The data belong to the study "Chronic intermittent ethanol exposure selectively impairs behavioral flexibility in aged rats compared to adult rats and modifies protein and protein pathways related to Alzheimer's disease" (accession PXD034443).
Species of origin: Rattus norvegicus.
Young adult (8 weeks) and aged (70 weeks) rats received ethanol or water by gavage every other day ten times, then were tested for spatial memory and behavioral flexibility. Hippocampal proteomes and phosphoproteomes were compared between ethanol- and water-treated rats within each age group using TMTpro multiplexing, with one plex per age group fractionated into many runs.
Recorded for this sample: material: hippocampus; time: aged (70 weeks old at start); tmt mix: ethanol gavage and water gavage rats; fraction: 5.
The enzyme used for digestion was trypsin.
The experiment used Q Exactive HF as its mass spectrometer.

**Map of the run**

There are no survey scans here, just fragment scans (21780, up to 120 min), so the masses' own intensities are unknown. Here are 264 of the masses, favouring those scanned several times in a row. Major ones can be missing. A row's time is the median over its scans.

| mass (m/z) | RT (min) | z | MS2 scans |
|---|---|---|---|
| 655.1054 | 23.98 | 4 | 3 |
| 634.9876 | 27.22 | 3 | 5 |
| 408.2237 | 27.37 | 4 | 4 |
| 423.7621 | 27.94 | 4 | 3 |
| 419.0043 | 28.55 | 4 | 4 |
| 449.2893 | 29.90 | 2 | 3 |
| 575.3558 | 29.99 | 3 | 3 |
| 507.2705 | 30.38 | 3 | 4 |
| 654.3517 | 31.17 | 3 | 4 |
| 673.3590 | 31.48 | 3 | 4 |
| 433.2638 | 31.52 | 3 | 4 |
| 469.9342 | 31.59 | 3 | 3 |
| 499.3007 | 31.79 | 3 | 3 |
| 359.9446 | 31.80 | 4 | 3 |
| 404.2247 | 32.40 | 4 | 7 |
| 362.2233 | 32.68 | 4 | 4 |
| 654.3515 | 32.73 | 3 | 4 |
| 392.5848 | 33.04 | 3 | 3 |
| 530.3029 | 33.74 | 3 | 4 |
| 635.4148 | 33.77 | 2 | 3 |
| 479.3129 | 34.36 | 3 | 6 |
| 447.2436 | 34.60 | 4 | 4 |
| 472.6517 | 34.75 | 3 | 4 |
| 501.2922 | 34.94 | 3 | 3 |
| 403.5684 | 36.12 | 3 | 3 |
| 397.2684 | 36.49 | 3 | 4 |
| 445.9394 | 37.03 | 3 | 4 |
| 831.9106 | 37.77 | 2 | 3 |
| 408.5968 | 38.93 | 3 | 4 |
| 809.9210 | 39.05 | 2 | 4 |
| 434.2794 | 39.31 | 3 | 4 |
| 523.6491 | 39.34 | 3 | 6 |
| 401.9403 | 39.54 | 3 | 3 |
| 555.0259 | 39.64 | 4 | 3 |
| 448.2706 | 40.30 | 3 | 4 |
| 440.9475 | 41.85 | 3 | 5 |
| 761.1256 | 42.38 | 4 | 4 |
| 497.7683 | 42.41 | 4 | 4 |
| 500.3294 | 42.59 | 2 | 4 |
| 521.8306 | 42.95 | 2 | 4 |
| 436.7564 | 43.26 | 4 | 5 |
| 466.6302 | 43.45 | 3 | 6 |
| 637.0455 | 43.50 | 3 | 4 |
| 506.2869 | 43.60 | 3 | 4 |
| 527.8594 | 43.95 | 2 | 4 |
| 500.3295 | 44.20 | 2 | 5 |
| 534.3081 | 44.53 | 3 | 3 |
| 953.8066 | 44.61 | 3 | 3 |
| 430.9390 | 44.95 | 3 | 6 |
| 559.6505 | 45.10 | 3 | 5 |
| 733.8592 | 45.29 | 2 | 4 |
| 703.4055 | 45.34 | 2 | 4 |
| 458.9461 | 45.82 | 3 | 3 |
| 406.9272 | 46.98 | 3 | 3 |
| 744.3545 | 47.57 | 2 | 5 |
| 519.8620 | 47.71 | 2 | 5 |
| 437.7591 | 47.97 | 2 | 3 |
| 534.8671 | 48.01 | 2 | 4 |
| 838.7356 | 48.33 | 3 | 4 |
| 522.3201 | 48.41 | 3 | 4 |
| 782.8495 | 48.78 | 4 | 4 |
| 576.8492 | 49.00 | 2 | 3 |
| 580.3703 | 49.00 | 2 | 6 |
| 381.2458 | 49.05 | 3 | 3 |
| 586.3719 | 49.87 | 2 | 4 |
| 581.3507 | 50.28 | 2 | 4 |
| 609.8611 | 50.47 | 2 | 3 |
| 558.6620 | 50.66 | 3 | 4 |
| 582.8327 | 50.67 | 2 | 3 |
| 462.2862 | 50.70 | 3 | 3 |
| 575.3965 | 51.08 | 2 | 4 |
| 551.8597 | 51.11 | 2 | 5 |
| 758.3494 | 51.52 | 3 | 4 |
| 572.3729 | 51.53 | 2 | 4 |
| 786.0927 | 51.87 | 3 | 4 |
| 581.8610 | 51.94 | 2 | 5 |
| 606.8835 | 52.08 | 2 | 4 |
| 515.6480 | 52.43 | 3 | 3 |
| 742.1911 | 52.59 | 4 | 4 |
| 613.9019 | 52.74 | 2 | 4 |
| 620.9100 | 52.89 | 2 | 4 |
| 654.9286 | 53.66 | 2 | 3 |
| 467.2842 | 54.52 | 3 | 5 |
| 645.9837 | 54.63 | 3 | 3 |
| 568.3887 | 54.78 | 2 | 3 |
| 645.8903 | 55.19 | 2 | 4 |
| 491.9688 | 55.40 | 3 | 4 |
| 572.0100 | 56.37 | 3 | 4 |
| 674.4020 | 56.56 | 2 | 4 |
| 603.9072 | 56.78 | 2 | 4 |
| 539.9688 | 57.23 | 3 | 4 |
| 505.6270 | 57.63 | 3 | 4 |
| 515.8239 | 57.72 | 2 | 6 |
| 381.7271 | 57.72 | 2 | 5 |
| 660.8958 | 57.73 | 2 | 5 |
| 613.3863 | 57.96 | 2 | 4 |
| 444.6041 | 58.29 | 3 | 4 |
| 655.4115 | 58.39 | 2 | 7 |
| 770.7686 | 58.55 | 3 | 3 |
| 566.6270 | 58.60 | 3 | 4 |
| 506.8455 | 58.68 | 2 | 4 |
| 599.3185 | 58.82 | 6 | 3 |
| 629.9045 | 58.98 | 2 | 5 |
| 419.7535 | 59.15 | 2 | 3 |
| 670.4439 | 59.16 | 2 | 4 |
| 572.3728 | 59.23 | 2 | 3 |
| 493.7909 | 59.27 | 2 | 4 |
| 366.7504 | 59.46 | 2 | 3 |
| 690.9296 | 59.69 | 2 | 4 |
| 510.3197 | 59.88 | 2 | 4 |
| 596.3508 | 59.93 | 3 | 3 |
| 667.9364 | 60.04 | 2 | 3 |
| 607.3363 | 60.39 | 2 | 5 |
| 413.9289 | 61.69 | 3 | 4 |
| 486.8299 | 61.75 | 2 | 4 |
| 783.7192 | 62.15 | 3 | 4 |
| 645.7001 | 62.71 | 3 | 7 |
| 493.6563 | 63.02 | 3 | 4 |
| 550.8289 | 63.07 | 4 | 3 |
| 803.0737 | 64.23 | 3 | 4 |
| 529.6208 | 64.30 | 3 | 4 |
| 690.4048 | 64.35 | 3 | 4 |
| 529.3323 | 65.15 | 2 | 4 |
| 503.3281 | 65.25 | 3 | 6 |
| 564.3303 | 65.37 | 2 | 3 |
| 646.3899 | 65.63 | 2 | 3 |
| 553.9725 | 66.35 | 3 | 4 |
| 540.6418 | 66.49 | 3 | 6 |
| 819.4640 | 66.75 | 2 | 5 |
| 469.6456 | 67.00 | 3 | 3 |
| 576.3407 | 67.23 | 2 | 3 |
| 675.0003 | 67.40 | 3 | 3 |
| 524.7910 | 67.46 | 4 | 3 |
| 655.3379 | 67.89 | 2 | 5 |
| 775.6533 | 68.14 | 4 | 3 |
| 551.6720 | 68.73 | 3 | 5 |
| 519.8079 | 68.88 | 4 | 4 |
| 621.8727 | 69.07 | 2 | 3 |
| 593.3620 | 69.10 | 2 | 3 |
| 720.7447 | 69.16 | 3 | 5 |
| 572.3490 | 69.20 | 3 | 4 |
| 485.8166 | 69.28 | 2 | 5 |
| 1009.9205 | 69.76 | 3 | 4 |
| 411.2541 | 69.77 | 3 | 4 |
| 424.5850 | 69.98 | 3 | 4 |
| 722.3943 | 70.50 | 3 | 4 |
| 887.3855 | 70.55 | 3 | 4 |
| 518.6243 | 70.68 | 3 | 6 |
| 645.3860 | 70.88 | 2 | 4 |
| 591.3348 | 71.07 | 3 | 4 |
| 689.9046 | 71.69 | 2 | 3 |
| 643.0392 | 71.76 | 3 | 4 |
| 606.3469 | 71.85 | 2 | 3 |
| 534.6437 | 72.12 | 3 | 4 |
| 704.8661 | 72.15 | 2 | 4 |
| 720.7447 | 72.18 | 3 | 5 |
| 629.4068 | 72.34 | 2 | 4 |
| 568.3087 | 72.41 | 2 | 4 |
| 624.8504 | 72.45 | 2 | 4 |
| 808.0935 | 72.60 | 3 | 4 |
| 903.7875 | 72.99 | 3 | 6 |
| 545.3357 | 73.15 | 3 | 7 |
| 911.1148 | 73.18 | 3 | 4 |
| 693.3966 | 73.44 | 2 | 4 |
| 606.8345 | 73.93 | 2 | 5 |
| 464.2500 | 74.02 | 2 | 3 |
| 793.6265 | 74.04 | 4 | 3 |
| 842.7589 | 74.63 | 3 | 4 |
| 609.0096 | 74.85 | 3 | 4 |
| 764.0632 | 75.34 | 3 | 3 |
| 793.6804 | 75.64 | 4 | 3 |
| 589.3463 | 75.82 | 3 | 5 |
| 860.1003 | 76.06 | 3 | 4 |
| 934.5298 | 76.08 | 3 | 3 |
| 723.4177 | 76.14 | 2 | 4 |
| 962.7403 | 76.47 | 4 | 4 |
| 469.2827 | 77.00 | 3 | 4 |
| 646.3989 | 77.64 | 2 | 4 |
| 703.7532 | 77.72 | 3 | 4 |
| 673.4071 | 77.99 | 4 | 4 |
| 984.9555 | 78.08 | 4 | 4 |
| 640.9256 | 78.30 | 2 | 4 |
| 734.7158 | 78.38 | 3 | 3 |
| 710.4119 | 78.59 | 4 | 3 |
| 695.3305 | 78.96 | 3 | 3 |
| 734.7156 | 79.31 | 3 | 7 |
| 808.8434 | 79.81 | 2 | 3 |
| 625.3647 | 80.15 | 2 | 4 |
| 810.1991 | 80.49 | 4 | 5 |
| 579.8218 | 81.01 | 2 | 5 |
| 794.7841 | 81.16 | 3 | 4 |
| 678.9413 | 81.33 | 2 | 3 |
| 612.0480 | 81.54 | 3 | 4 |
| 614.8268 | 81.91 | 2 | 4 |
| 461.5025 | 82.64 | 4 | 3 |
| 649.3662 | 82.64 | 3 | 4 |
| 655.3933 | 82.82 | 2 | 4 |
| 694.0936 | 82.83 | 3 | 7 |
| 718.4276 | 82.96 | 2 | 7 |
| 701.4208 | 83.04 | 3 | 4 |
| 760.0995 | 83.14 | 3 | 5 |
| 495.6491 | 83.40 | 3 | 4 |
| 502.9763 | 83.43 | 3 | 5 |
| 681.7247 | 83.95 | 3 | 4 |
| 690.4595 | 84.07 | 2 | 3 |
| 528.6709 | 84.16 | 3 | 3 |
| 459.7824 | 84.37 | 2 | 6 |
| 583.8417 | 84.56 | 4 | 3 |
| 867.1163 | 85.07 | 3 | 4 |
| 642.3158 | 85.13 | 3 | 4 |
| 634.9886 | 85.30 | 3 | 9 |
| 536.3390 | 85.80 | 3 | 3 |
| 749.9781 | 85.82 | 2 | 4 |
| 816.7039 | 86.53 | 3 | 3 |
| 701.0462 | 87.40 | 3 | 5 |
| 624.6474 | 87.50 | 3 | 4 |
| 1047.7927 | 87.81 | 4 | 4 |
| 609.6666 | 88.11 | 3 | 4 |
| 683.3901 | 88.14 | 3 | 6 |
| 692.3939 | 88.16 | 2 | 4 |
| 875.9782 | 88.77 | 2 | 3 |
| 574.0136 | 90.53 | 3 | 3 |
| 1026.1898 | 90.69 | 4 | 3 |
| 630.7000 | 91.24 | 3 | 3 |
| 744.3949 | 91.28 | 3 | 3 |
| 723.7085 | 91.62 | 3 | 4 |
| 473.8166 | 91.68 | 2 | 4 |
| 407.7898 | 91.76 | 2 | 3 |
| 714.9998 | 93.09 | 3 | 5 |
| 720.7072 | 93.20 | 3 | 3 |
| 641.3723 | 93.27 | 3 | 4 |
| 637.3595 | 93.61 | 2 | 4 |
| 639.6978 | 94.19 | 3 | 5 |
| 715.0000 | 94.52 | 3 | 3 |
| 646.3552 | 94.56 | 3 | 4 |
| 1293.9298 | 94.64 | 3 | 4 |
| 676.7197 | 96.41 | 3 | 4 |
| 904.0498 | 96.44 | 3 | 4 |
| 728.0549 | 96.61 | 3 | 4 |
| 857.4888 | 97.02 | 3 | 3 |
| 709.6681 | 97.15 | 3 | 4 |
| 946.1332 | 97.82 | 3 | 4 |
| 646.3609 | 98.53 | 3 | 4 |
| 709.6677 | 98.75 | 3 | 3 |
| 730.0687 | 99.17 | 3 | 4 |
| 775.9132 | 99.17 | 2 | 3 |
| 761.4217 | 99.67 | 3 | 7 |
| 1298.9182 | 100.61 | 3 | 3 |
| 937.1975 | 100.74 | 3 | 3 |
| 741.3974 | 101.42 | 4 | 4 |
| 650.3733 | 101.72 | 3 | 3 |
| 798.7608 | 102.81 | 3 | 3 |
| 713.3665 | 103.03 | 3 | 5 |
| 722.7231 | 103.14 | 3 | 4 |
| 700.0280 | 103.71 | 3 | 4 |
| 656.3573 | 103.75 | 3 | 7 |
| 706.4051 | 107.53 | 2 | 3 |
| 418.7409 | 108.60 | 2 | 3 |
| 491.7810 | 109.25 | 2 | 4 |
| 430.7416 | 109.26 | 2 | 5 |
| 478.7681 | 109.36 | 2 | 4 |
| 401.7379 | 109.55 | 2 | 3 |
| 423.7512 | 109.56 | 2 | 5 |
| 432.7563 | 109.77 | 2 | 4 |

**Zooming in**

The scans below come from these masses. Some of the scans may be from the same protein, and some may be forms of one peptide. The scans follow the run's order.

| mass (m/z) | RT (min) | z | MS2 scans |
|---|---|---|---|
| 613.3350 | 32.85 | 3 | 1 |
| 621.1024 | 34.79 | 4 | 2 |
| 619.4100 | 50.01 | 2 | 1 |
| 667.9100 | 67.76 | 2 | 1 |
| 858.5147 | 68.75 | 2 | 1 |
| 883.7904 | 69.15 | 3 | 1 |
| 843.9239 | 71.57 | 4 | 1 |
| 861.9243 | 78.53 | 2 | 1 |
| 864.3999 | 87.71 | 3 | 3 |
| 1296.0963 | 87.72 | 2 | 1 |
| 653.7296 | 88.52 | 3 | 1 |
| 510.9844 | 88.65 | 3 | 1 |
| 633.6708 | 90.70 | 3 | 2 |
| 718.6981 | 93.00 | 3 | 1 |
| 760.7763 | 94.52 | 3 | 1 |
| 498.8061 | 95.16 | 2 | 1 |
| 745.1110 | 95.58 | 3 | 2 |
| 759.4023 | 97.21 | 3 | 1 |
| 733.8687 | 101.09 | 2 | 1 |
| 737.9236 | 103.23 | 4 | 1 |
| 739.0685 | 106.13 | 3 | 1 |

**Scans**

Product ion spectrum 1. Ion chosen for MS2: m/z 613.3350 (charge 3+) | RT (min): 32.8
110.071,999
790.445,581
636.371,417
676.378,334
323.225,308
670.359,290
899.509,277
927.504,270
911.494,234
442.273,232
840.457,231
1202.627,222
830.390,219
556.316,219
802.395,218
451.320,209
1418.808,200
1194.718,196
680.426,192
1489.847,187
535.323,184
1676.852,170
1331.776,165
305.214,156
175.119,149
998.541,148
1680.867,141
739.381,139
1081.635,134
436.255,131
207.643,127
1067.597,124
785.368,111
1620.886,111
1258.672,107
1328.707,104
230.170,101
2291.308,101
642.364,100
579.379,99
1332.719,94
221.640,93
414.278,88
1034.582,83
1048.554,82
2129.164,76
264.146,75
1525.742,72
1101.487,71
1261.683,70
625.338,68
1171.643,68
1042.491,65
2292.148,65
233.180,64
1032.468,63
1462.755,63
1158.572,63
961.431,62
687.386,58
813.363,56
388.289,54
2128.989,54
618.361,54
Rank 1: (tmtpro)-MVTPGHAC(cam)TQK(tmtpro)
Confidence: almost certain, 99%
Not ruled out: none
From: Fructose-bisphosphate aldolase A (Aldoa, P05065)
Matched peaks: 110.07 = immonium H | 305.21 = intact tag | 436.26 = b1 | 451.32 = y1 | 535.32 = b2 | 579.38 = y2 | 618.36 = b3-H2O | 636.37 = b3 | 680.43 = y3 | 790.45 = b5 | 840.46 = y4 | 899.51 = a6 | 911.49 = y5 | 927.50 = b6 | 998.54 = b7 | 1048.55 = y6 | 1158.57 = b8 | 1202.63 = y8

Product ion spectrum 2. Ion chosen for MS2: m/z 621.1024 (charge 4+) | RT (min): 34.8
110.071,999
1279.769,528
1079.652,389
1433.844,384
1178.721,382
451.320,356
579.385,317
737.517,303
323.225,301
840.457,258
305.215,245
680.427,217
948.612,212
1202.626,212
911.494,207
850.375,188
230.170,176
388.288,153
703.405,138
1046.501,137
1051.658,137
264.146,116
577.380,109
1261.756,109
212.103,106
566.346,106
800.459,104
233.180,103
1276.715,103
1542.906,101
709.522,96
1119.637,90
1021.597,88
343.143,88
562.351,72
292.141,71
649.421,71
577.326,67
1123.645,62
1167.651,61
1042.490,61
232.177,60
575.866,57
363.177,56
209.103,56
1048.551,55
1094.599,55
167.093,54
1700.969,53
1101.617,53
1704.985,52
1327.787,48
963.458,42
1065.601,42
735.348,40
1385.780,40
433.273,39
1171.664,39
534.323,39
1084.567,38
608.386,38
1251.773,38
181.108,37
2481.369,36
Against scan 1, this peptide measures about 643.40 Da heavier. Recurring here: that scan's y1, y3, y4, y5, y6 and y8. Shifted by that mass: that scan's b1 to 1079.65 (b4 here), b2 to 1178.72 (b5 here), b3 to 1279.77 (b6 here), b5 to 1433.84 (b8 here).
Rank 1: (tmtpro)-K(tmtpro)PNMVTPGHAC(cam)TQK(tmtpro)
Confidence: almost certain, 99%
Not ruled out: none
From: Fructose-bisphosphate aldolase A (Aldoa, P05065)
Matched peaks: 110.07 = immonium H | 181.11 = internal-HA-CO | 209.10 = internal-HA | 212.10 = internal-PN | 292.14 = internal-PGH | 305.22 = intact tag | 343.14 = internal-PNM | 363.18 = internal-PGHA | 451.32 = y1 | 562.35 = y2-NH3 | 680.43 = y3 | 709.52 = a1 | 737.52 = b1 | 840.46 = y4 | 911.49 = y5 | 948.61 = b3 | 1048.55 = y6 | 1051.66 = a4 | 1079.65 = b4 | 1178.72 = b5 | 1202.63 = y8 | 1251.77 = a6 | 1261.76 = b6-H2O | 1279.77 = b6 | 1433.84 = b8

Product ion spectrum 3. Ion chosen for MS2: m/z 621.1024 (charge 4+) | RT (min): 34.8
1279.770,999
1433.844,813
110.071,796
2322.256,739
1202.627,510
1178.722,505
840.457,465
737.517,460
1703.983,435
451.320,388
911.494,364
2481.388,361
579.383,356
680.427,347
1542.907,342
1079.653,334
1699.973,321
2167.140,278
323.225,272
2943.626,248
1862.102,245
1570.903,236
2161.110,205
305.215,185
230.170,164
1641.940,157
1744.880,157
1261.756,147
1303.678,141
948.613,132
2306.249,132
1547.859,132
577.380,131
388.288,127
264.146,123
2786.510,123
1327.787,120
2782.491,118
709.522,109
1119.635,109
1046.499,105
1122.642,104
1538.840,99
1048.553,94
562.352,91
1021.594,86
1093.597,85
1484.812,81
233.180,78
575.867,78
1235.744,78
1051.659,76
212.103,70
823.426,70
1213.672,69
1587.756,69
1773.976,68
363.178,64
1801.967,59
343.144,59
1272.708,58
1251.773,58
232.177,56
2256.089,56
The same precursor as scan 2 and at about the same time. Shared peaks include scan 2's b6, b8, y1, y3, y4, y5, y6 and y8.
Rank 1: (tmtpro)-K(tmtpro)PNMVTPGHAC(cam)TQK(tmtpro)
Confidence: almost certain, 99%
Not ruled out: none
From: Fructose-bisphosphate aldolase A (Aldoa, P05065)
Matched peaks: 110.07 = immonium H | 212.10 = internal-PN | 305.22 = intact tag | 343.14 = internal-PNM | 363.18 = internal-PGHA | 451.32 = y1 | 562.35 = y2-NH3 | 579.38 = y2 | 680.43 = y3 | 709.52 = a1 | 737.52 = b1 | 823.43 = y4-NH3 | 840.46 = y4 | 911.49 = y5 | 948.61 = b3 | 1048.55 = y6 | 1051.66 = a4 | 1079.65 = b4 | 1178.72 = b5 | 1202.63 = y8 | 1251.77 = a6 | 1261.76 = b6-H2O | 1279.77 = b6 | 1303.68 = y9 | 1433.84 = b8 | 1542.91 = a9 | 1570.90 = b9 | 1641.94 = b10 | 1744.88 = y13 | 1773.98 = a11 | 1801.97 = b11 | 2481.39 = parent

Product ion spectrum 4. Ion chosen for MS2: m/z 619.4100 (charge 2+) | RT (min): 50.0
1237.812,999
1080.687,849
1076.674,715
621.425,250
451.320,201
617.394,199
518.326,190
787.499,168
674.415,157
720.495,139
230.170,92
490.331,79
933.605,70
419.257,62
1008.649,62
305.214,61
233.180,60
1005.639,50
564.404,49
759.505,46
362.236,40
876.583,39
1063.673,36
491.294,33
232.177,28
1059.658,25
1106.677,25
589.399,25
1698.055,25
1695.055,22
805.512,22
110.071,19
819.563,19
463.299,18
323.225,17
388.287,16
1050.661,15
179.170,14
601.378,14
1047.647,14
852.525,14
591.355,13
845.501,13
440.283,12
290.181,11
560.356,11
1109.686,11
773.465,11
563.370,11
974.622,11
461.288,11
Rank 1: (tmtpro)-GGVVGIK(tmtpro)
Confidence: almost certain, 99%
Not ruled out: none
From: Fructose-bisphosphate aldolase A (Aldoa, P05065)
Matched peaks: 305.21 = intact tag | 362.24 = b1 | 419.26 = b2 | 451.32 = y1 | 490.33 = a3 | 518.33 = b3 | 564.40 = y2 | 589.40 = a4 | 617.39 = b4 | 621.43 = y3 | 674.42 = b5 | 720.50 = y4 | 759.51 = a6 | 787.50 = b6 | 819.56 = y5 | 876.58 = y6 | 1237.81 = parent

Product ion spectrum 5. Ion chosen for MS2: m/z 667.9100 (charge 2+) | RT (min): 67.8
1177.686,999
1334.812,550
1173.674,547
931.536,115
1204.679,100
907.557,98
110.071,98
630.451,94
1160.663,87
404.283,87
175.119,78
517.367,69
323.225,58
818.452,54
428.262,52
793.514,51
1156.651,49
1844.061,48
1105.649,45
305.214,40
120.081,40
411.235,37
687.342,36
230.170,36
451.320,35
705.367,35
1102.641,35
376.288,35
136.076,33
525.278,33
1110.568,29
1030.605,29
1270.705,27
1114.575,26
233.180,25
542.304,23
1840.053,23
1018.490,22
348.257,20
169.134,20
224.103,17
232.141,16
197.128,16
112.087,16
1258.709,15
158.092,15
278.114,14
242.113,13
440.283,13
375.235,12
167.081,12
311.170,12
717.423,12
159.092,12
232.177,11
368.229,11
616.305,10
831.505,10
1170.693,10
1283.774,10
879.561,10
Rank 1: (tmtpro)-VIIYNPVGR
Confidence: almost certain, 99%
Not ruled out: none
From: Alpha-mannosidase (Man2b1, F7FG85)
Matched peaks: 112.09 = immonium R-NH3 | 136.08 = immonium Y | 158.09 = y1-NH3 | 175.12 = y1 | 232.14 = y2 | 305.21 = intact tag | 311.17 = internal-NPV | 376.29 = a1 | 404.28 = b1 | 411.24 = y4-NH3 | 428.26 = y4 | 517.37 = b2 | 525.28 = y5-NH3 | 542.30 = y5 | 630.45 = b3 | 705.37 = y6 | 793.51 = b4 | 818.45 = y7 | 879.56 = a5 | 907.56 = b5 | 931.54 = y8 | 1334.81 = parent

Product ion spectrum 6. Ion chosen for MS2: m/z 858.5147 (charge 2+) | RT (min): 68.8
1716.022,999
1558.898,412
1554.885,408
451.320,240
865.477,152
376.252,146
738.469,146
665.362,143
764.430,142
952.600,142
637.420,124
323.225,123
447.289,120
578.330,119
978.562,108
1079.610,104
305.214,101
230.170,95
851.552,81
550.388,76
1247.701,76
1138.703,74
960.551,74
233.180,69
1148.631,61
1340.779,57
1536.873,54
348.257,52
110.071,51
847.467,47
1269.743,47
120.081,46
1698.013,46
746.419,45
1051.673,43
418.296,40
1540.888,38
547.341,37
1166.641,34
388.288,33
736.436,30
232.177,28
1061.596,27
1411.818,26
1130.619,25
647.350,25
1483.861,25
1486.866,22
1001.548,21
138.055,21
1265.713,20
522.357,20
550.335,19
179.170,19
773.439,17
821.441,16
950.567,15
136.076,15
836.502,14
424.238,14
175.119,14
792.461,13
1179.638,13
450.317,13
Rank 1: (tmtpro)-AAMSVTLTSVK(tmtpro)
Confidence: almost certain, 99%
Not ruled out: none
From: Sorbin and SH3 domain-containing protein 2 (Sorbs2, O35413)
Matched peaks: 305.21 = intact tag | 348.26 = a1 | 376.25 = b1 | 447.29 = b2 | 451.32 = y1 | 550.34 = a3 | 550.39 = y2 | 578.33 = b3 | 637.42 = y3 | 647.35 = b4-H2O | 665.36 = b4 | 736.44 = a5 | 738.47 = y4 | 746.42 = b5-H2O | 764.43 = b5 | 847.47 = b6-H2O | 851.55 = y5 | 865.48 = b6 | 950.57 = a7 | 952.60 = y6 | 960.55 = b7-H2O | 978.56 = b7 | 1051.67 = y7 | 1061.60 = b8-H2O | 1079.61 = b8 | 1138.70 = y8 | 1148.63 = b9-H2O | 1166.64 = b9 | 1247.70 = b10-H2O | 1265.71 = b10 | 1269.74 = y9 | 1340.78 = y10 | 1716.02 = parent

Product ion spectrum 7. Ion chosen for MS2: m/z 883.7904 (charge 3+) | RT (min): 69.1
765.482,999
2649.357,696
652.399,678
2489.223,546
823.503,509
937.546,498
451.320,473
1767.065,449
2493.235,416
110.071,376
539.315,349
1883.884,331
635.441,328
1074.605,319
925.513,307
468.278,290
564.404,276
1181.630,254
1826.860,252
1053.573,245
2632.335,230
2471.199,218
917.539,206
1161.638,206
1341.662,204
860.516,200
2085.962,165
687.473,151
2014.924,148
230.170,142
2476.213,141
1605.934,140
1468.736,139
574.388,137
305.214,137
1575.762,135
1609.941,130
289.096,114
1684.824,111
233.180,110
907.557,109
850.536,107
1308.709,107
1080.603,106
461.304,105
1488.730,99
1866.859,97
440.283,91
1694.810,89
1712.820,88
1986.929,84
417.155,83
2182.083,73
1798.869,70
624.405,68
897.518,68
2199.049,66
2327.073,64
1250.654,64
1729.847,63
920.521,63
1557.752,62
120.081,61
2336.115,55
Rank 1: (tmtpro)-YALIC(cam)QQC(cam)FSHNGMALK(tmtpro)
Confidence: almost certain, 99%
Not ruled out: none
From: Endoplasmic reticulum junction formation protein lunapark (Lnpk, A6HMC2)
Matched peaks: 110.07 = immonium H | 120.08 = immonium F | 289.10 = internal-C(cam)Q | 305.21 = intact tag | 417.16 = internal-C(cam)QQ | 440.28 = a1 | 451.32 = y1 | 468.28 = b1 | 539.32 = b2 | 564.40 = y2 | 624.41 = a3 | 635.44 = y3 | 652.40 = b3 | 765.48 = b4 | 823.50 = y5 | 897.52 = a5 | 920.52 = y6-NH3 | 925.51 = b5 | 937.55 = y6 | 1053.57 = b6 | 1074.61 = y7 | 1161.64 = y8 | 1181.63 = b7 | 1308.71 = y9 | 1341.66 = b8 | 1468.74 = y10 | 1488.73 = b9 | 1557.75 = b10-H2O | 1575.76 = b10 | 1684.82 = a11 | 1694.81 = b11-H2O | 1712.82 = b11 | 1798.87 = a12 | 1826.86 = b12 | 1866.86 = b13-NH3 | 1883.88 = b13 | 1986.93 = a14 | 2014.92 = b14 | 2085.96 = b15 | 2182.08 = y16 | 2199.05 = b16 | 2649.36 = parent

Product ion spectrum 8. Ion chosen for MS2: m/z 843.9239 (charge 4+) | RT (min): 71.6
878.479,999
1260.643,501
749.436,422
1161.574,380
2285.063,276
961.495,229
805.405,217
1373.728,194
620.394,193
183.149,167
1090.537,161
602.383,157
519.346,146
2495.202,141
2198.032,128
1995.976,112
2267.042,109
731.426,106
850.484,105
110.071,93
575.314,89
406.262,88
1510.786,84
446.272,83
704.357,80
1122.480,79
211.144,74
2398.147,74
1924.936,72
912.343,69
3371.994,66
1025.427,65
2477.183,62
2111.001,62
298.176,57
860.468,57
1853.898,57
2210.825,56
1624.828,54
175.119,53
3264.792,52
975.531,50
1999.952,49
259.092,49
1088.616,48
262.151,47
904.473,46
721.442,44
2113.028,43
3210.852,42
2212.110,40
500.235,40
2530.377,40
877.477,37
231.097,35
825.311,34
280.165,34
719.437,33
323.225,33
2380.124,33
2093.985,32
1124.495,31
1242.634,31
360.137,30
Rank 1: (tmtpro)-TLTEEPLSSDAANDNHIVAEGVTEEALSR
Confidence: almost certain, 99%
Not ruled out: none
From: Tetratricopeptide repeat protein 39C (Ttc39c, Q0VGK2)
Matched peaks: 110.07 = immonium H | 175.12 = y1 | 183.15 = internal-PL-CO | 211.14 = internal-PL | 231.10 = internal-TE | 259.09 = internal-EE | 262.15 = y2 | 280.17 = internal-PLS-H2O | 298.18 = internal-PLS | 360.14 = internal-TEE | 406.26 = b1 | 446.27 = y4 | 500.24 = internal-PLSSD | 519.35 = b2 | 575.31 = y5 | 602.38 = b3-H2O | 620.39 = b3 | 704.36 = y6 | 721.44 = a4 | 731.43 = b4-H2O | 749.44 = b4 | 805.41 = y7 | 850.48 = a5 | 860.47 = b5-H2O | 878.48 = b5 | 904.47 = y8 | 961.50 = y9 | 975.53 = b6 | 1088.62 = b7 | 1090.54 = y10 | 1161.57 = y11 | 1242.63 = y12-H2O | 1260.64 = y12 | 1373.73 = y13 | 1510.79 = y14 | 1624.83 = y15 | 1853.90 = y17 | 1924.94 = y18 | 1995.98 = y19 | 1999.95 = b16 | 2093.99 = y20-NH3 | 2111.00 = y20 | 2113.03 = b17 | 2198.03 = y21 | 2212.11 = b18 | 2267.04 = y22-H2O | 2285.06 = y22 | 2380.12 = y23-H2O | 2398.15 = y23 | 2477.18 = y24-H2O | 2495.20 = y24

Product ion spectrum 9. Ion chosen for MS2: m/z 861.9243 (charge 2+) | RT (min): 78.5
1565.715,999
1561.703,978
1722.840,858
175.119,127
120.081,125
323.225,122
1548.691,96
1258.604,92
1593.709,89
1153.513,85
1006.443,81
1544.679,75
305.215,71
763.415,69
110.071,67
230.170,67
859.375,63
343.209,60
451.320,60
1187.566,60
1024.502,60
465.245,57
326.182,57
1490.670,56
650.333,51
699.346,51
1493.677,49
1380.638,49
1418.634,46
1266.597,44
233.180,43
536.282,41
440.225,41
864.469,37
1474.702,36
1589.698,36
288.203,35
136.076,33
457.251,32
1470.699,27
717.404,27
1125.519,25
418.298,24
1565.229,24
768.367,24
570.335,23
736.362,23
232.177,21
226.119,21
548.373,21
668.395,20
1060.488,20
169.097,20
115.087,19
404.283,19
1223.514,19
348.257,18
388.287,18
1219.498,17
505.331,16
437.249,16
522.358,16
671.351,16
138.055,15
Rank 1: (tmtpro)-C(cam)AYC(cam)FFLNPAR
Confidence: almost certain, 99%
Not ruled out: none
From: Endoplasmic reticulum junction formation protein lunapark (Lnpk, A6HMC2)
Matched peaks: 120.08 = immonium F | 136.08 = immonium Y | 175.12 = y1 | 305.22 = intact tag | 326.18 = y3-NH3 | 343.21 = y3 | 437.25 = a1 | 440.23 = y4-NH3 | 457.25 = y4 | 465.25 = b1 | 536.28 = b2 | 570.34 = y5 | 671.35 = a3 | 699.35 = b3 | 717.40 = y6 | 859.38 = b4 | 864.47 = y7 | 1006.44 = b5 | 1024.50 = y8 | 1125.52 = a6 | 1153.51 = b6 | 1187.57 = y9 | 1258.60 = y10 | 1266.60 = b7 | 1380.64 = b8 | 1722.84 = parent

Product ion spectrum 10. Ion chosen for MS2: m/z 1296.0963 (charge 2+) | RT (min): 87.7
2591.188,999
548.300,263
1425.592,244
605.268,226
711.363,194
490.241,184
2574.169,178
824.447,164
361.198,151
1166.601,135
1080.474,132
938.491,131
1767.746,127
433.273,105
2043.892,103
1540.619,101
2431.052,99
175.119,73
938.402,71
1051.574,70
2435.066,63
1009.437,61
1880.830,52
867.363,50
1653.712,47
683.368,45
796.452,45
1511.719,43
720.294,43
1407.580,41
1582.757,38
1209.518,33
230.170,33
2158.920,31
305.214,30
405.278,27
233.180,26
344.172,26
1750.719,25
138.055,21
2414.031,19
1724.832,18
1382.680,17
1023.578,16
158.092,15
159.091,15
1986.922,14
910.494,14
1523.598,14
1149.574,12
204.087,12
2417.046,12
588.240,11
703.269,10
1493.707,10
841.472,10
Rank 1: (tmtpro)-QDYINLDESEAAAFDDEWR
Confidence: almost certain, 99%
Not ruled out: none
From: Myeloid leukemia factor 2 (Mlf2, A0ABK0LWT5)
Matched peaks: 158.09 = y1-NH3 | 159.09 = immonium W | 175.12 = y1 | 305.21 = intact tag | 344.17 = y2-NH3 | 361.20 = y2 | 405.28 = a1 | 433.27 = b1 | 490.24 = y3 | 548.30 = b2 | 588.24 = y4-NH3 | 605.27 = y4 | 683.37 = a3 | 703.27 = y5-NH3 | 711.36 = b3 | 720.29 = y5 | 796.45 = a4 | 824.45 = b4 | 867.36 = y6 | 910.49 = a5 | 938.40 = y7 | 938.49 = b5 | 1009.44 = y8 | 1023.58 = a6 | 1051.57 = b6 | 1080.47 = y9 | 1149.57 = b7-NH3 | 1166.60 = b7 | 1209.52 = y10 | 1382.68 = b9 | 1407.58 = y12-H2O | 1425.59 = y12 | 1493.71 = b10-H2O | 1511.72 = b10 | 1523.60 = y13-NH3 | 1540.62 = y13 | 1582.76 = b11 | 1653.71 = y14 | 1724.83 = b13 | 1750.72 = y15-NH3 | 1767.75 = y15 | 1880.83 = y16 | 1986.92 = b15 | 2043.89 = y17 | 2158.92 = y18 | 2591.19 = parent

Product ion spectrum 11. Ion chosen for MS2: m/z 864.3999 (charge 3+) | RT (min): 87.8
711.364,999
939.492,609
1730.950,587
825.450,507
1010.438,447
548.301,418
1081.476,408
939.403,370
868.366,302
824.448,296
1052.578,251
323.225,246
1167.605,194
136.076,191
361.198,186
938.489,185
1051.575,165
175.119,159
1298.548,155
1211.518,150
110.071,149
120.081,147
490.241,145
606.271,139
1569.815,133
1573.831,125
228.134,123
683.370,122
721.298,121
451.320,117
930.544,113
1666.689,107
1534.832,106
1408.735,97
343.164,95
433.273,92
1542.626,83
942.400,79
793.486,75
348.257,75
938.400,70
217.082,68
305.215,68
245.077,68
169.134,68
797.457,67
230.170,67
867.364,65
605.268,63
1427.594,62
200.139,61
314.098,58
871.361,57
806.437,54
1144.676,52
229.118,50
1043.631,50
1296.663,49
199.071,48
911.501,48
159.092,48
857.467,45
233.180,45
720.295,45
Same neutral mass as scan 10, in a different charge state and at about the same time. Recurring here: that scan's b6, y1, y2, y3, y4, y5, y6 and y7.
Rank 1: (tmtpro)-QDYINLDESEAAAFDDEWR
Confidence: almost certain, 99%
Not ruled out: none
From: Myeloid leukemia factor 2 (Mlf2, A0ABK0LWT5)
Matched peaks: 120.08 = immonium F | 136.08 = immonium Y | 159.09 = immonium W | 175.12 = y1 | 305.22 = intact tag | 343.16 = internal-NLD | 361.20 = y2 | 433.27 = b1 | 490.24 = y3 | 548.30 = b2 | 605.27 = y4 | 683.37 = a3 | 711.36 = b3 | 720.30 = y5 | 806.44 = b4-H2O | 824.45 = b4 | 867.36 = y6 | 938.40 = y7 | 938.49 = b5 | 1051.58 = b6

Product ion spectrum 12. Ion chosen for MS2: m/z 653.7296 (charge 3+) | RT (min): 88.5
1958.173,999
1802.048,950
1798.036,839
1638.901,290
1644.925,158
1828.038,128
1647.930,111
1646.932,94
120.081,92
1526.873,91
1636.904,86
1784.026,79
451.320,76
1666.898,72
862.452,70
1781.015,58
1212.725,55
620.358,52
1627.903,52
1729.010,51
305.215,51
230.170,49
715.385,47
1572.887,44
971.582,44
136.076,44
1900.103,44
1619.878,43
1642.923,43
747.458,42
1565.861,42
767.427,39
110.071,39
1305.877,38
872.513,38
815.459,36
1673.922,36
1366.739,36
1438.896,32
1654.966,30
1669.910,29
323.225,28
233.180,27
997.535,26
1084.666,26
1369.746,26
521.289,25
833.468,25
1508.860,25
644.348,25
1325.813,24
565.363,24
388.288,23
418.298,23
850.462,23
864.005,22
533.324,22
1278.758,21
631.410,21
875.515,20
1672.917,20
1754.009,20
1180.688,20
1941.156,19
Rank 1: no confident match

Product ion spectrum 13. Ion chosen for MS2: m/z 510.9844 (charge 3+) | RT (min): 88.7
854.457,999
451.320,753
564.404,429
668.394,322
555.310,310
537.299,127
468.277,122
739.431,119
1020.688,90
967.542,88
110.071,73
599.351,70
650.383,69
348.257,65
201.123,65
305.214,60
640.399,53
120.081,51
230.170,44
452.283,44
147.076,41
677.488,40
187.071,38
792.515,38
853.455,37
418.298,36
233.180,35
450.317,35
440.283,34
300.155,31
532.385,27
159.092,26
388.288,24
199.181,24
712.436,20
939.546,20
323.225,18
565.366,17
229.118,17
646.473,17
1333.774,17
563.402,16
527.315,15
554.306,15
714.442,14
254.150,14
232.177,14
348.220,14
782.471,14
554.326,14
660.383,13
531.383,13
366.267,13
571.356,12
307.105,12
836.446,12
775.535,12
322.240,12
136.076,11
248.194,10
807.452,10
Rank 1: (tmtpro)-YSLADLLK(tmtpro)
Confidence: almost certain, 99%
Not ruled out: none
From: Hedgehog acyltransferase-like (Hhatl, D4A9P9)
Matched peaks: 136.08 = immonium Y | 187.07 = internal-AD | 201.12 = internal-SL | 229.12 = internal-DL | 300.16 = internal-LAD | 305.21 = intact tag | 440.28 = a1 | 451.32 = y1 | 468.28 = b1 | 527.32 = a2 | 537.30 = b2-H2O | 555.31 = b2 | 564.40 = y2 | 640.40 = a3 | 650.38 = b3-H2O | 668.39 = b3 | 677.49 = y3 | 739.43 = b4 | 792.52 = y4 | 836.45 = b5-H2O | 854.46 = b5 | 939.55 = a6 | 967.54 = b6

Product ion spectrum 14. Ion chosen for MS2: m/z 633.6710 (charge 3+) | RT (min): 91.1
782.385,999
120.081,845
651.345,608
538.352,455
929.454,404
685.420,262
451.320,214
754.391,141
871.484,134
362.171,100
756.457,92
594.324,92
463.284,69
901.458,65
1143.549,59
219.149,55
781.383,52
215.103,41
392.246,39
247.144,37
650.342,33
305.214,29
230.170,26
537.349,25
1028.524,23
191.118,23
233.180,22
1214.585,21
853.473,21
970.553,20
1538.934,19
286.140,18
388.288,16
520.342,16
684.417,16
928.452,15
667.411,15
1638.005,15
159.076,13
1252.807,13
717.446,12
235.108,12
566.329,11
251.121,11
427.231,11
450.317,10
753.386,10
Rank 1: (tmtpro)-SAMGMFVDAFSK(tmtpro)
Confidence: almost certain, 99%
Not ruled out: none
From: Exocyst complex component 8 (Exoc8, O54924)
Matched peaks: 120.08 = immonium F | 215.10 = internal-VD | 219.15 = internal-FV-CO | 235.11 = internal-FS | 247.14 = internal-FV | 286.14 = internal-VDA | 305.21 = intact tag | 362.17 = internal-FVD | 392.25 = b1 | 451.32 = y1 | 463.28 = b2 | 520.34 = y2-H2O | 538.35 = y2 | 566.33 = a3 | 594.32 = b3 | 651.35 = b4 | 667.41 = y3-H2O | 685.42 = y3 | 754.39 = y11^2 | 756.46 = y4 | 782.39 = b5 | 853.47 = y5-H2O | 871.48 = y5 | 901.46 = a6 | 929.45 = b6 | 970.55 = y6 | 1028.52 = b7 | 1143.55 = b8 | 1214.59 = b9

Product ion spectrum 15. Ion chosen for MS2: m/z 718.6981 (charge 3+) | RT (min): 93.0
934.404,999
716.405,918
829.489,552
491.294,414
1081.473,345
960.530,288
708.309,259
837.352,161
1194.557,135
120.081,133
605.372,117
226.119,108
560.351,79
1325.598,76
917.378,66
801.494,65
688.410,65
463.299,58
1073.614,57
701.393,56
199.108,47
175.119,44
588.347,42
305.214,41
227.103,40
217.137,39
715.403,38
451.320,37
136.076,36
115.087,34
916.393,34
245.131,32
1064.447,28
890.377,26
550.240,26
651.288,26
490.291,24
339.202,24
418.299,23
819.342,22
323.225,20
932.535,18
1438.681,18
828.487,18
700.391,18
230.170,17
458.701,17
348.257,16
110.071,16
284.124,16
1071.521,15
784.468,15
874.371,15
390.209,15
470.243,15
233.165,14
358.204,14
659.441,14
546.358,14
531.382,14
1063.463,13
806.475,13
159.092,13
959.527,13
Rank 1: (tmtpro)-WPQIMIFPEGTC(cam)TNR
Confidence: almost certain, 99%
Not ruled out: none
From: Lysophosphatidylcholine acyltransferase 1 (Lpcat1, Q1HAQ0)
Matched peaks: 120.08 = immonium F | 159.09 = immonium W | 175.12 = y1 | 199.11 = internal-PE-CO | 217.14 = internal-IM-CO | 226.12 = internal-PQ | 227.10 = internal-PE | 245.13 = internal-IM | 284.12 = internal-PEG | 305.21 = intact tag | 339.20 = internal-PQI | 390.21 = y3 | 458.70 = y8-H2O^2 | 463.30 = a1 | 470.24 = internal-PQIM | 491.29 = b1 | 550.24 = y4 | 560.35 = a2 | 588.35 = b2 | 651.29 = y5 | 688.41 = a3 | 708.31 = y6 | 716.41 = b3 | 801.49 = a4 | 819.34 = y7-H2O | 829.49 = b4 | 837.35 = y7 | 916.39 = y8-H2O | 917.38 = y8-NH3 | 932.54 = a5 | 934.40 = y8 | 960.53 = b5 | 1063.46 = y9-H2O | 1064.45 = y9-NH3 | 1073.61 = b6 | 1081.47 = y9 | 1194.56 = y10 | 1325.60 = y11 | 1438.68 = y12

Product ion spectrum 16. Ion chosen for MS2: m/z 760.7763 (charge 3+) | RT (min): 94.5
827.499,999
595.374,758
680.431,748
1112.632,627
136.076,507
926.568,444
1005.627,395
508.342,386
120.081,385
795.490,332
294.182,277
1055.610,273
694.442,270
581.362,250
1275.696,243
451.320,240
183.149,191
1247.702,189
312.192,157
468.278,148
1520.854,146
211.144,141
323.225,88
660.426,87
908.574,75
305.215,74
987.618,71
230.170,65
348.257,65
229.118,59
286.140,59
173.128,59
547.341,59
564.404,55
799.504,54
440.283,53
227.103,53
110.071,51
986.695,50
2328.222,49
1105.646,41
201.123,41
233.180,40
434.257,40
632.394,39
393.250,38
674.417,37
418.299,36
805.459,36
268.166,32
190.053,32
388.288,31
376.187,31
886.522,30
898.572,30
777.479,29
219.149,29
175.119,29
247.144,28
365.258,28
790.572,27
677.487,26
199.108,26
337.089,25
Rank 1: (tmtpro)-YIVFVEGYPLTVSGK(tmtpro)
Confidence: almost certain, 99%
Not ruled out: none
From: Medium-chain acyl-CoA ligase ACSF2, mitochondrial (Acsf2, Q499N5)
Matched peaks: 120.08 = immonium F | 136.08 = immonium Y | 173.13 = internal-TV-CO | 183.15 = internal-PL-CO | 201.12 = internal-TV | 211.14 = internal-PL | 219.15 = internal-VF-CO | 229.12 = internal-VE | 247.14 = internal-VF | 286.14 = internal-VEG | 294.18 = internal-PLT-H2O | 305.22 = intact tag | 312.19 = internal-PLT | 376.19 = internal-FVE | 440.28 = a1 | 451.32 = y1 | 468.28 = b1 | 508.34 = y2 | 581.36 = b2 | 595.37 = y3 | 680.43 = b3 | 694.44 = y4 | 777.48 = y5-H2O | 795.49 = y5 | 799.50 = a4 | 827.50 = b4 | 898.57 = a5 | 908.57 = y6 | 926.57 = b5 | 987.62 = y7-H2O | 1005.63 = y7 | 1055.61 = b6 | 1112.63 = b7 | 1247.70 = a8 | 1275.70 = b8

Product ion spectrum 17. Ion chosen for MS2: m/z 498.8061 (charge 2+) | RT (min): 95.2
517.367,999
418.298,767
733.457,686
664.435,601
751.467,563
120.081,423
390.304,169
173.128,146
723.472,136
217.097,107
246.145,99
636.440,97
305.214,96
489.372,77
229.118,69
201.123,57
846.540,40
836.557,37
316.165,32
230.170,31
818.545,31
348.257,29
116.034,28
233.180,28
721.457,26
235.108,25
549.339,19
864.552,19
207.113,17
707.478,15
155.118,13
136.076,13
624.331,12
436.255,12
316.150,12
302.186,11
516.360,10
Rank 1: (tmtpro)-VLFSLGG
Confidence: highly likely, 85%
Not ruled out: none
From: TIAM Rac1 associated GEF 1 (Tiam1, A0ABK0LCY7)
Matched peaks: 120.08 = immonium F | 173.13 = internal-SL-CO | 201.12 = internal-SL | 207.11 = internal-FS-CO | 217.10 = internal-FS-H2O | 235.11 = internal-FS | 246.15 = y3 | 305.21 = intact tag | 489.37 = a2 | 517.37 = b2 | 636.44 = a3 | 664.44 = b3 | 723.47 = a4 | 733.46 = b4-H2O | 751.47 = b4 | 836.56 = a5 | 846.54 = b5-H2O | 864.55 = b5

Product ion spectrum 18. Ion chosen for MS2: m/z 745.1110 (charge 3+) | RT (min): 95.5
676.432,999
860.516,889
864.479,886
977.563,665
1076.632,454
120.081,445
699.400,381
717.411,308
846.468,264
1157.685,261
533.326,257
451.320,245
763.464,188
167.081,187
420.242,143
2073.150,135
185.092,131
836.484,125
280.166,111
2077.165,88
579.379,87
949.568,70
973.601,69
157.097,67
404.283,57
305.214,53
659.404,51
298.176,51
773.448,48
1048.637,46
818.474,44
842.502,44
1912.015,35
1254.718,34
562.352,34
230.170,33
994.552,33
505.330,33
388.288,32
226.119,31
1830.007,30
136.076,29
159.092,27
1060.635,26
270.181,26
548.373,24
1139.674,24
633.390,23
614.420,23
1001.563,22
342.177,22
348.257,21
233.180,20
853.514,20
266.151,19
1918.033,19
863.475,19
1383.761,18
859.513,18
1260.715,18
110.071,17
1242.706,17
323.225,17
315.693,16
Rank 1: (tmtpro)-DLPSFLVPSLPSPQK(tmtpro)
Confidence: almost certain, 99%
Not ruled out: none
From: Capping protein inhibiting regulator of actin dynamics (Cracd, A0ABK0LCY4)
Matched peaks: 120.08 = immonium F | 157.10 = internal-PS-CO | 167.08 = internal-PS-H2O | 185.09 = internal-PS | 226.12 = internal-PQ | 280.17 = internal-LPS-H2O | 298.18 = internal-LPS | 305.21 = intact tag | 420.24 = b1 | 451.32 = y1 | 505.33 = a2 | 533.33 = b2 | 562.35 = y2-NH3 | 579.38 = y2 | 659.40 = y3-NH3 | 676.43 = y3 | 699.40 = b4-H2O | 717.41 = b4 | 763.46 = y4 | 836.48 = a5 | 842.50 = y5-H2O | 846.47 = b5-H2O | 860.52 = y5 | 864.48 = b5 | 949.57 = a6 | 973.60 = y6 | 977.56 = b6 | 1048.64 = a7 | 1060.64 = y7 | 1076.63 = b7 | 1139.67 = y8-H2O | 1157.69 = y8 | 1242.71 = b9-H2O | 1260.72 = b9

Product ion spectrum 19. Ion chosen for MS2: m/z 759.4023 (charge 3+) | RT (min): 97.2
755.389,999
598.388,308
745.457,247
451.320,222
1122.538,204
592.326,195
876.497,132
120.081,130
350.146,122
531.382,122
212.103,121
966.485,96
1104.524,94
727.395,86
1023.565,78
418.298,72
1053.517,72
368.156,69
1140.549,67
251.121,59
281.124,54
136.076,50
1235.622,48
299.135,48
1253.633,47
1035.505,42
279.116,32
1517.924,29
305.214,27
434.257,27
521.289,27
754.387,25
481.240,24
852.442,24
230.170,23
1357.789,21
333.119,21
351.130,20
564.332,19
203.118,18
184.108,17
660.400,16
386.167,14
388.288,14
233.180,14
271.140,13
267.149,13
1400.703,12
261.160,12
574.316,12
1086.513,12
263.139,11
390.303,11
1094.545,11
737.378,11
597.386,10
Rank 1: (tmtpro)-ESAYPNSSLFMFFK(tmtpro)
Confidence: almost certain, 99%
Not ruled out: none
From: Tetratricopeptide repeat protein 39C (Ttc39c, Q0VGK2)
Matched peaks: 120.08 = immonium F | 136.08 = immonium Y | 184.11 = internal-PN-CO | 212.10 = internal-PN | 251.12 = internal-FM-CO | 261.16 = internal-LF | 279.12 = internal-FM | 281.12 = internal-PNS-H2O | 299.14 = internal-PNS | 305.21 = intact tag | 386.17 = internal-PNSS | 434.26 = b1 | 451.32 = y1 | 521.29 = b2 | 564.33 = a3 | 574.32 = b3-H2O | 592.33 = b3 | 598.39 = y2 | 727.40 = a4 | 737.38 = b4-H2O | 745.46 = y3 | 755.39 = b4 | 852.44 = b5 | 876.50 = y4 | 966.49 = b6 | 1023.57 = y5 | 1035.51 = b7-H2O | 1053.52 = b7 | 1122.54 = b8-H2O | 1140.55 = b8 | 1235.62 = b9-H2O | 1253.63 = b9 | 1400.70 = b10

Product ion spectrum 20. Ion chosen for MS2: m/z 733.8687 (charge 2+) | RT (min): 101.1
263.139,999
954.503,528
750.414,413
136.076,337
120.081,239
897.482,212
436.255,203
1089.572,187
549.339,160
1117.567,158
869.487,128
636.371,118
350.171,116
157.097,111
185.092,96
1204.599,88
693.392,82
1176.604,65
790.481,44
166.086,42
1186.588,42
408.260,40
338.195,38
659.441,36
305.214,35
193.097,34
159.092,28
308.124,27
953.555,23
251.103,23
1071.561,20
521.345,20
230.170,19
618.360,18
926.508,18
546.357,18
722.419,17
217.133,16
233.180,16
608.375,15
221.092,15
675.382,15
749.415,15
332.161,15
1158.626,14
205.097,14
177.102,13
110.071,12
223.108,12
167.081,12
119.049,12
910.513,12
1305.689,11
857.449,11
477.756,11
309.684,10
Rank 1: (tmtpro)-MLSGGFGYSPF
Confidence: almost certain, 99%
Not ruled out: none
From: Myeloid leukemia factor 2 (Mlf2, A0ABK0LWT5)
Matched peaks: 120.08 = immonium F | 136.08 = immonium Y | 157.10 = internal-SP-CO | 166.09 = y1 | 167.08 = internal-SP-H2O | 177.10 = internal-GF-CO | 185.09 = internal-SP | 193.10 = internal-GY-CO | 205.10 = internal-GF | 221.09 = internal-GY | 223.11 = internal-YS-CO | 251.10 = internal-YS | 263.14 = y2 | 305.21 = intact tag | 308.12 = internal-GYS | 332.16 = y3-H2O | 350.17 = y3 | 408.26 = a1 | 436.26 = b1 | 521.35 = a2 | 549.34 = b2 | 608.38 = a3 | 618.36 = b3-H2O | 636.37 = b3 | 675.38 = b4-H2O | 693.39 = b4 | 722.42 = a5 | 750.41 = b5 | 869.49 = a6 | 897.48 = b6 | 926.51 = a7 | 954.50 = b7 | 1089.57 = a8 | 1117.57 = b8 | 1176.60 = a9 | 1186.59 = b9-H2O | 1204.60 = b9

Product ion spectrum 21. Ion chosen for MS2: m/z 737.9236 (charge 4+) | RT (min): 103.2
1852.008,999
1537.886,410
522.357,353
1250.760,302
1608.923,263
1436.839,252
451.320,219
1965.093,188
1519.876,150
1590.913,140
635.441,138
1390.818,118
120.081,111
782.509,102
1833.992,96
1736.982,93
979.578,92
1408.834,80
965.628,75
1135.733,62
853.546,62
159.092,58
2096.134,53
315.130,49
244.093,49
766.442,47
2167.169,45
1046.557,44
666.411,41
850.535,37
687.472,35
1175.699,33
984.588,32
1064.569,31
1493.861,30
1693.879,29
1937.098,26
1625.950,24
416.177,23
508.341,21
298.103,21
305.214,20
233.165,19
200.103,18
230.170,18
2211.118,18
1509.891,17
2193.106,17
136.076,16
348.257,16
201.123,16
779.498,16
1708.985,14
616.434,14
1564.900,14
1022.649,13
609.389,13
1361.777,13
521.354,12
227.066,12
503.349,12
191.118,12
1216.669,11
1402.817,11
Rank 1: (tmtpro)-K(tmtpro)LDGLDWTAQDIMAFLAK(tmtpro)
Confidence: almost certain, 99%
Not ruled out: none
From: P-type phospholipid transporter (Abca1, A0A8I5ZLK5)
Matched peaks: 120.08 = immonium F | 159.09 = immonium W | 200.10 = internal-AQ | 244.09 = internal-QD | 305.21 = intact tag | 315.13 = internal-AQD | 416.18 = internal-TAQD | 451.32 = y1 | 522.36 = y2 | 635.44 = y3 | 782.51 = y4 | 853.55 = y5 | 965.63 = b3 | 984.59 = y6 | 1022.65 = b4 | 1135.73 = b5 | 1250.76 = b6 | 1408.83 = a7 | 1436.84 = b7 | 1509.89 = a8 | 1519.88 = b8-H2O | 1537.89 = b8 | 1590.91 = b9-H2O | 1608.92 = b9 | 1708.99 = a10 | 1736.98 = b10 | 1833.99 = b11-H2O | 1852.01 = b11 | 1937.10 = a12 | 1965.09 = b12 | 2096.13 = b13 | 2167.17 = b14

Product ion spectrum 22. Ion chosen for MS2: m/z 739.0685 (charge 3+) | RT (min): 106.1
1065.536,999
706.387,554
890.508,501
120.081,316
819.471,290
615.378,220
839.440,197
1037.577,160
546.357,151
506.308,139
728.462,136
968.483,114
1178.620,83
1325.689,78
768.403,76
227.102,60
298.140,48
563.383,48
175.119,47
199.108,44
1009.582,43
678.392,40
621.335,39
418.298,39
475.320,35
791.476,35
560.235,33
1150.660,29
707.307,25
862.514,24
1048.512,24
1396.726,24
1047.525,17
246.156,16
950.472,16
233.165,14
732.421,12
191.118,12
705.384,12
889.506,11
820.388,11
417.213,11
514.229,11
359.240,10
Rank 1: (tmtpro)-LGAC(cam)LAFLPEAFDFIAR
Confidence: almost certain, 99%
Not ruled out: none
From: Deaminated glutathione amidase (Nit1, Q7TQ94)
Matched peaks: 120.08 = immonium F | 175.12 = y1 | 199.11 = internal-PE-CO | 227.10 = internal-PE | 246.16 = y2 | 298.14 = internal-PEA | 359.24 = y3 | 418.30 = b1 | 475.32 = b2 | 506.31 = y4 | 546.36 = b3 | 560.24 = internal-PEAFD | 621.34 = y5 | 678.39 = a4 | 706.39 = b4 | 707.31 = internal-PEAFDF | 768.40 = y6 | 791.48 = a5 | 819.47 = b5 | 839.44 = y7 | 862.51 = a6 | 890.51 = b6 | 950.47 = y8-H2O | 968.48 = y8 | 1009.58 = a7 | 1037.58 = b7 | 1047.53 = y9-H2O | 1048.51 = y9-NH3 | 1065.54 = y9 | 1150.66 = b8 | 1178.62 = y10 | 1325.69 = y11 | 1396.73 = y12

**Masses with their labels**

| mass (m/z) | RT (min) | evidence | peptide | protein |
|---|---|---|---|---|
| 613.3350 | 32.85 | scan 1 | (tmtpro)-MVTPGHAC(cam)TQK(tmtpro) | Aldoa |
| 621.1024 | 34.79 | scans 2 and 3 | (tmtpro)-K(tmtpro)PNMVTPGHAC(cam)TQK(tmtpro) | Aldoa |
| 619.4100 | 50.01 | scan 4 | (tmtpro)-GGVVGIK(tmtpro) | Aldoa |
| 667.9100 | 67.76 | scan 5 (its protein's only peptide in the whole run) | (tmtpro)-VIIYNPVGR | Man2b1 (rests on one peptide) |
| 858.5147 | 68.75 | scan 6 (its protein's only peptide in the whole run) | (tmtpro)-AAMSVTLTSVK(tmtpro) | Sorbs2 (rests on one peptide) |
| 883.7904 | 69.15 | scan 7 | (tmtpro)-YALIC(cam)QQC(cam)FSHNGMALK(tmtpro) | Lnpk |
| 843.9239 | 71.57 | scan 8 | (tmtpro)-TLTEEPLSSDAANDNHIVAEGVTEEALSR | Ttc39c |
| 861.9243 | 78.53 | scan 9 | (tmtpro)-C(cam)AYC(cam)FFLNPAR | Lnpk |
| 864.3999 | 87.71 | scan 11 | (tmtpro)-QDYINLDESEAAAFDDEWR | Mlf2 |
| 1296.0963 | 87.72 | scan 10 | (tmtpro)-QDYINLDESEAAAFDDEWR | Mlf2 |
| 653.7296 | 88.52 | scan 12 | not assigned | - |
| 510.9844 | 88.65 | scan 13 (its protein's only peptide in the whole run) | (tmtpro)-YSLADLLK(tmtpro) | Hhatl (rests on one peptide) |
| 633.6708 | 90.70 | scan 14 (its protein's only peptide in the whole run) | (tmtpro)-SAMGMFVDAFSK(tmtpro) | Exoc8 (rests on one peptide) |
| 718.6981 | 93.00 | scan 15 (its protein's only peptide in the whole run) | (tmtpro)-WPQIMIFPEGTC(cam)TNR | Lpcat1 (rests on one peptide) |
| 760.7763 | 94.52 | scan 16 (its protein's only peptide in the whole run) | (tmtpro)-YIVFVEGYPLTVSGK(tmtpro) | Acsf2 (rests on one peptide) |
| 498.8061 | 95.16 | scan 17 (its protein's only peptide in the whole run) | (tmtpro)-VLFSLGG | Tiam1 (rests on one peptide) |
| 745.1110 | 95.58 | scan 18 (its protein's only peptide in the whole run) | (tmtpro)-DLPSFLVPSLPSPQK(tmtpro) | Cracd (rests on one peptide) |
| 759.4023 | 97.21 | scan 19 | (tmtpro)-ESAYPNSSLFMFFK(tmtpro) | Ttc39c |
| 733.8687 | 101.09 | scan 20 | (tmtpro)-MLSGGFGYSPF | Mlf2 |
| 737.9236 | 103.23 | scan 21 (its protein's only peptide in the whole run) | (tmtpro)-K(tmtpro)LDGLDWTAQDIMAFLAK(tmtpro) | Abca1 (rests on one peptide) |
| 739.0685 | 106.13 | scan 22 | (tmtpro)-LGAC(cam)LAFLPEAFDFIAR | Nit1 |

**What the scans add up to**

- Scans 1, 2, 3 and 4: 3 peptides of Fructose-bisphosphate aldolase A (Aldoa, P05065). These scans cover residues 102-108 and 230-243 of its 364 residues.
- Scans 7 and 9: 2 peptides of Endoplasmic reticulum junction formation protein lunapark (Lnpk, A6HMC2). These scans cover residues 267-283 and 293-303 of its 425 residues.
- Scans 8 and 19: 2 peptides of Tetratricopeptide repeat protein 39C (Ttc39c, Q0VGK2). These scans cover residues 125-153 and 247-260 of its 522 residues.
- Scans 10, 11 and 20: 2 peptides of Myeloid leukemia factor 2 (Mlf2, A0ABK0LWT5). These scans cover residues 95-105 and 243-261 of its 312 residues.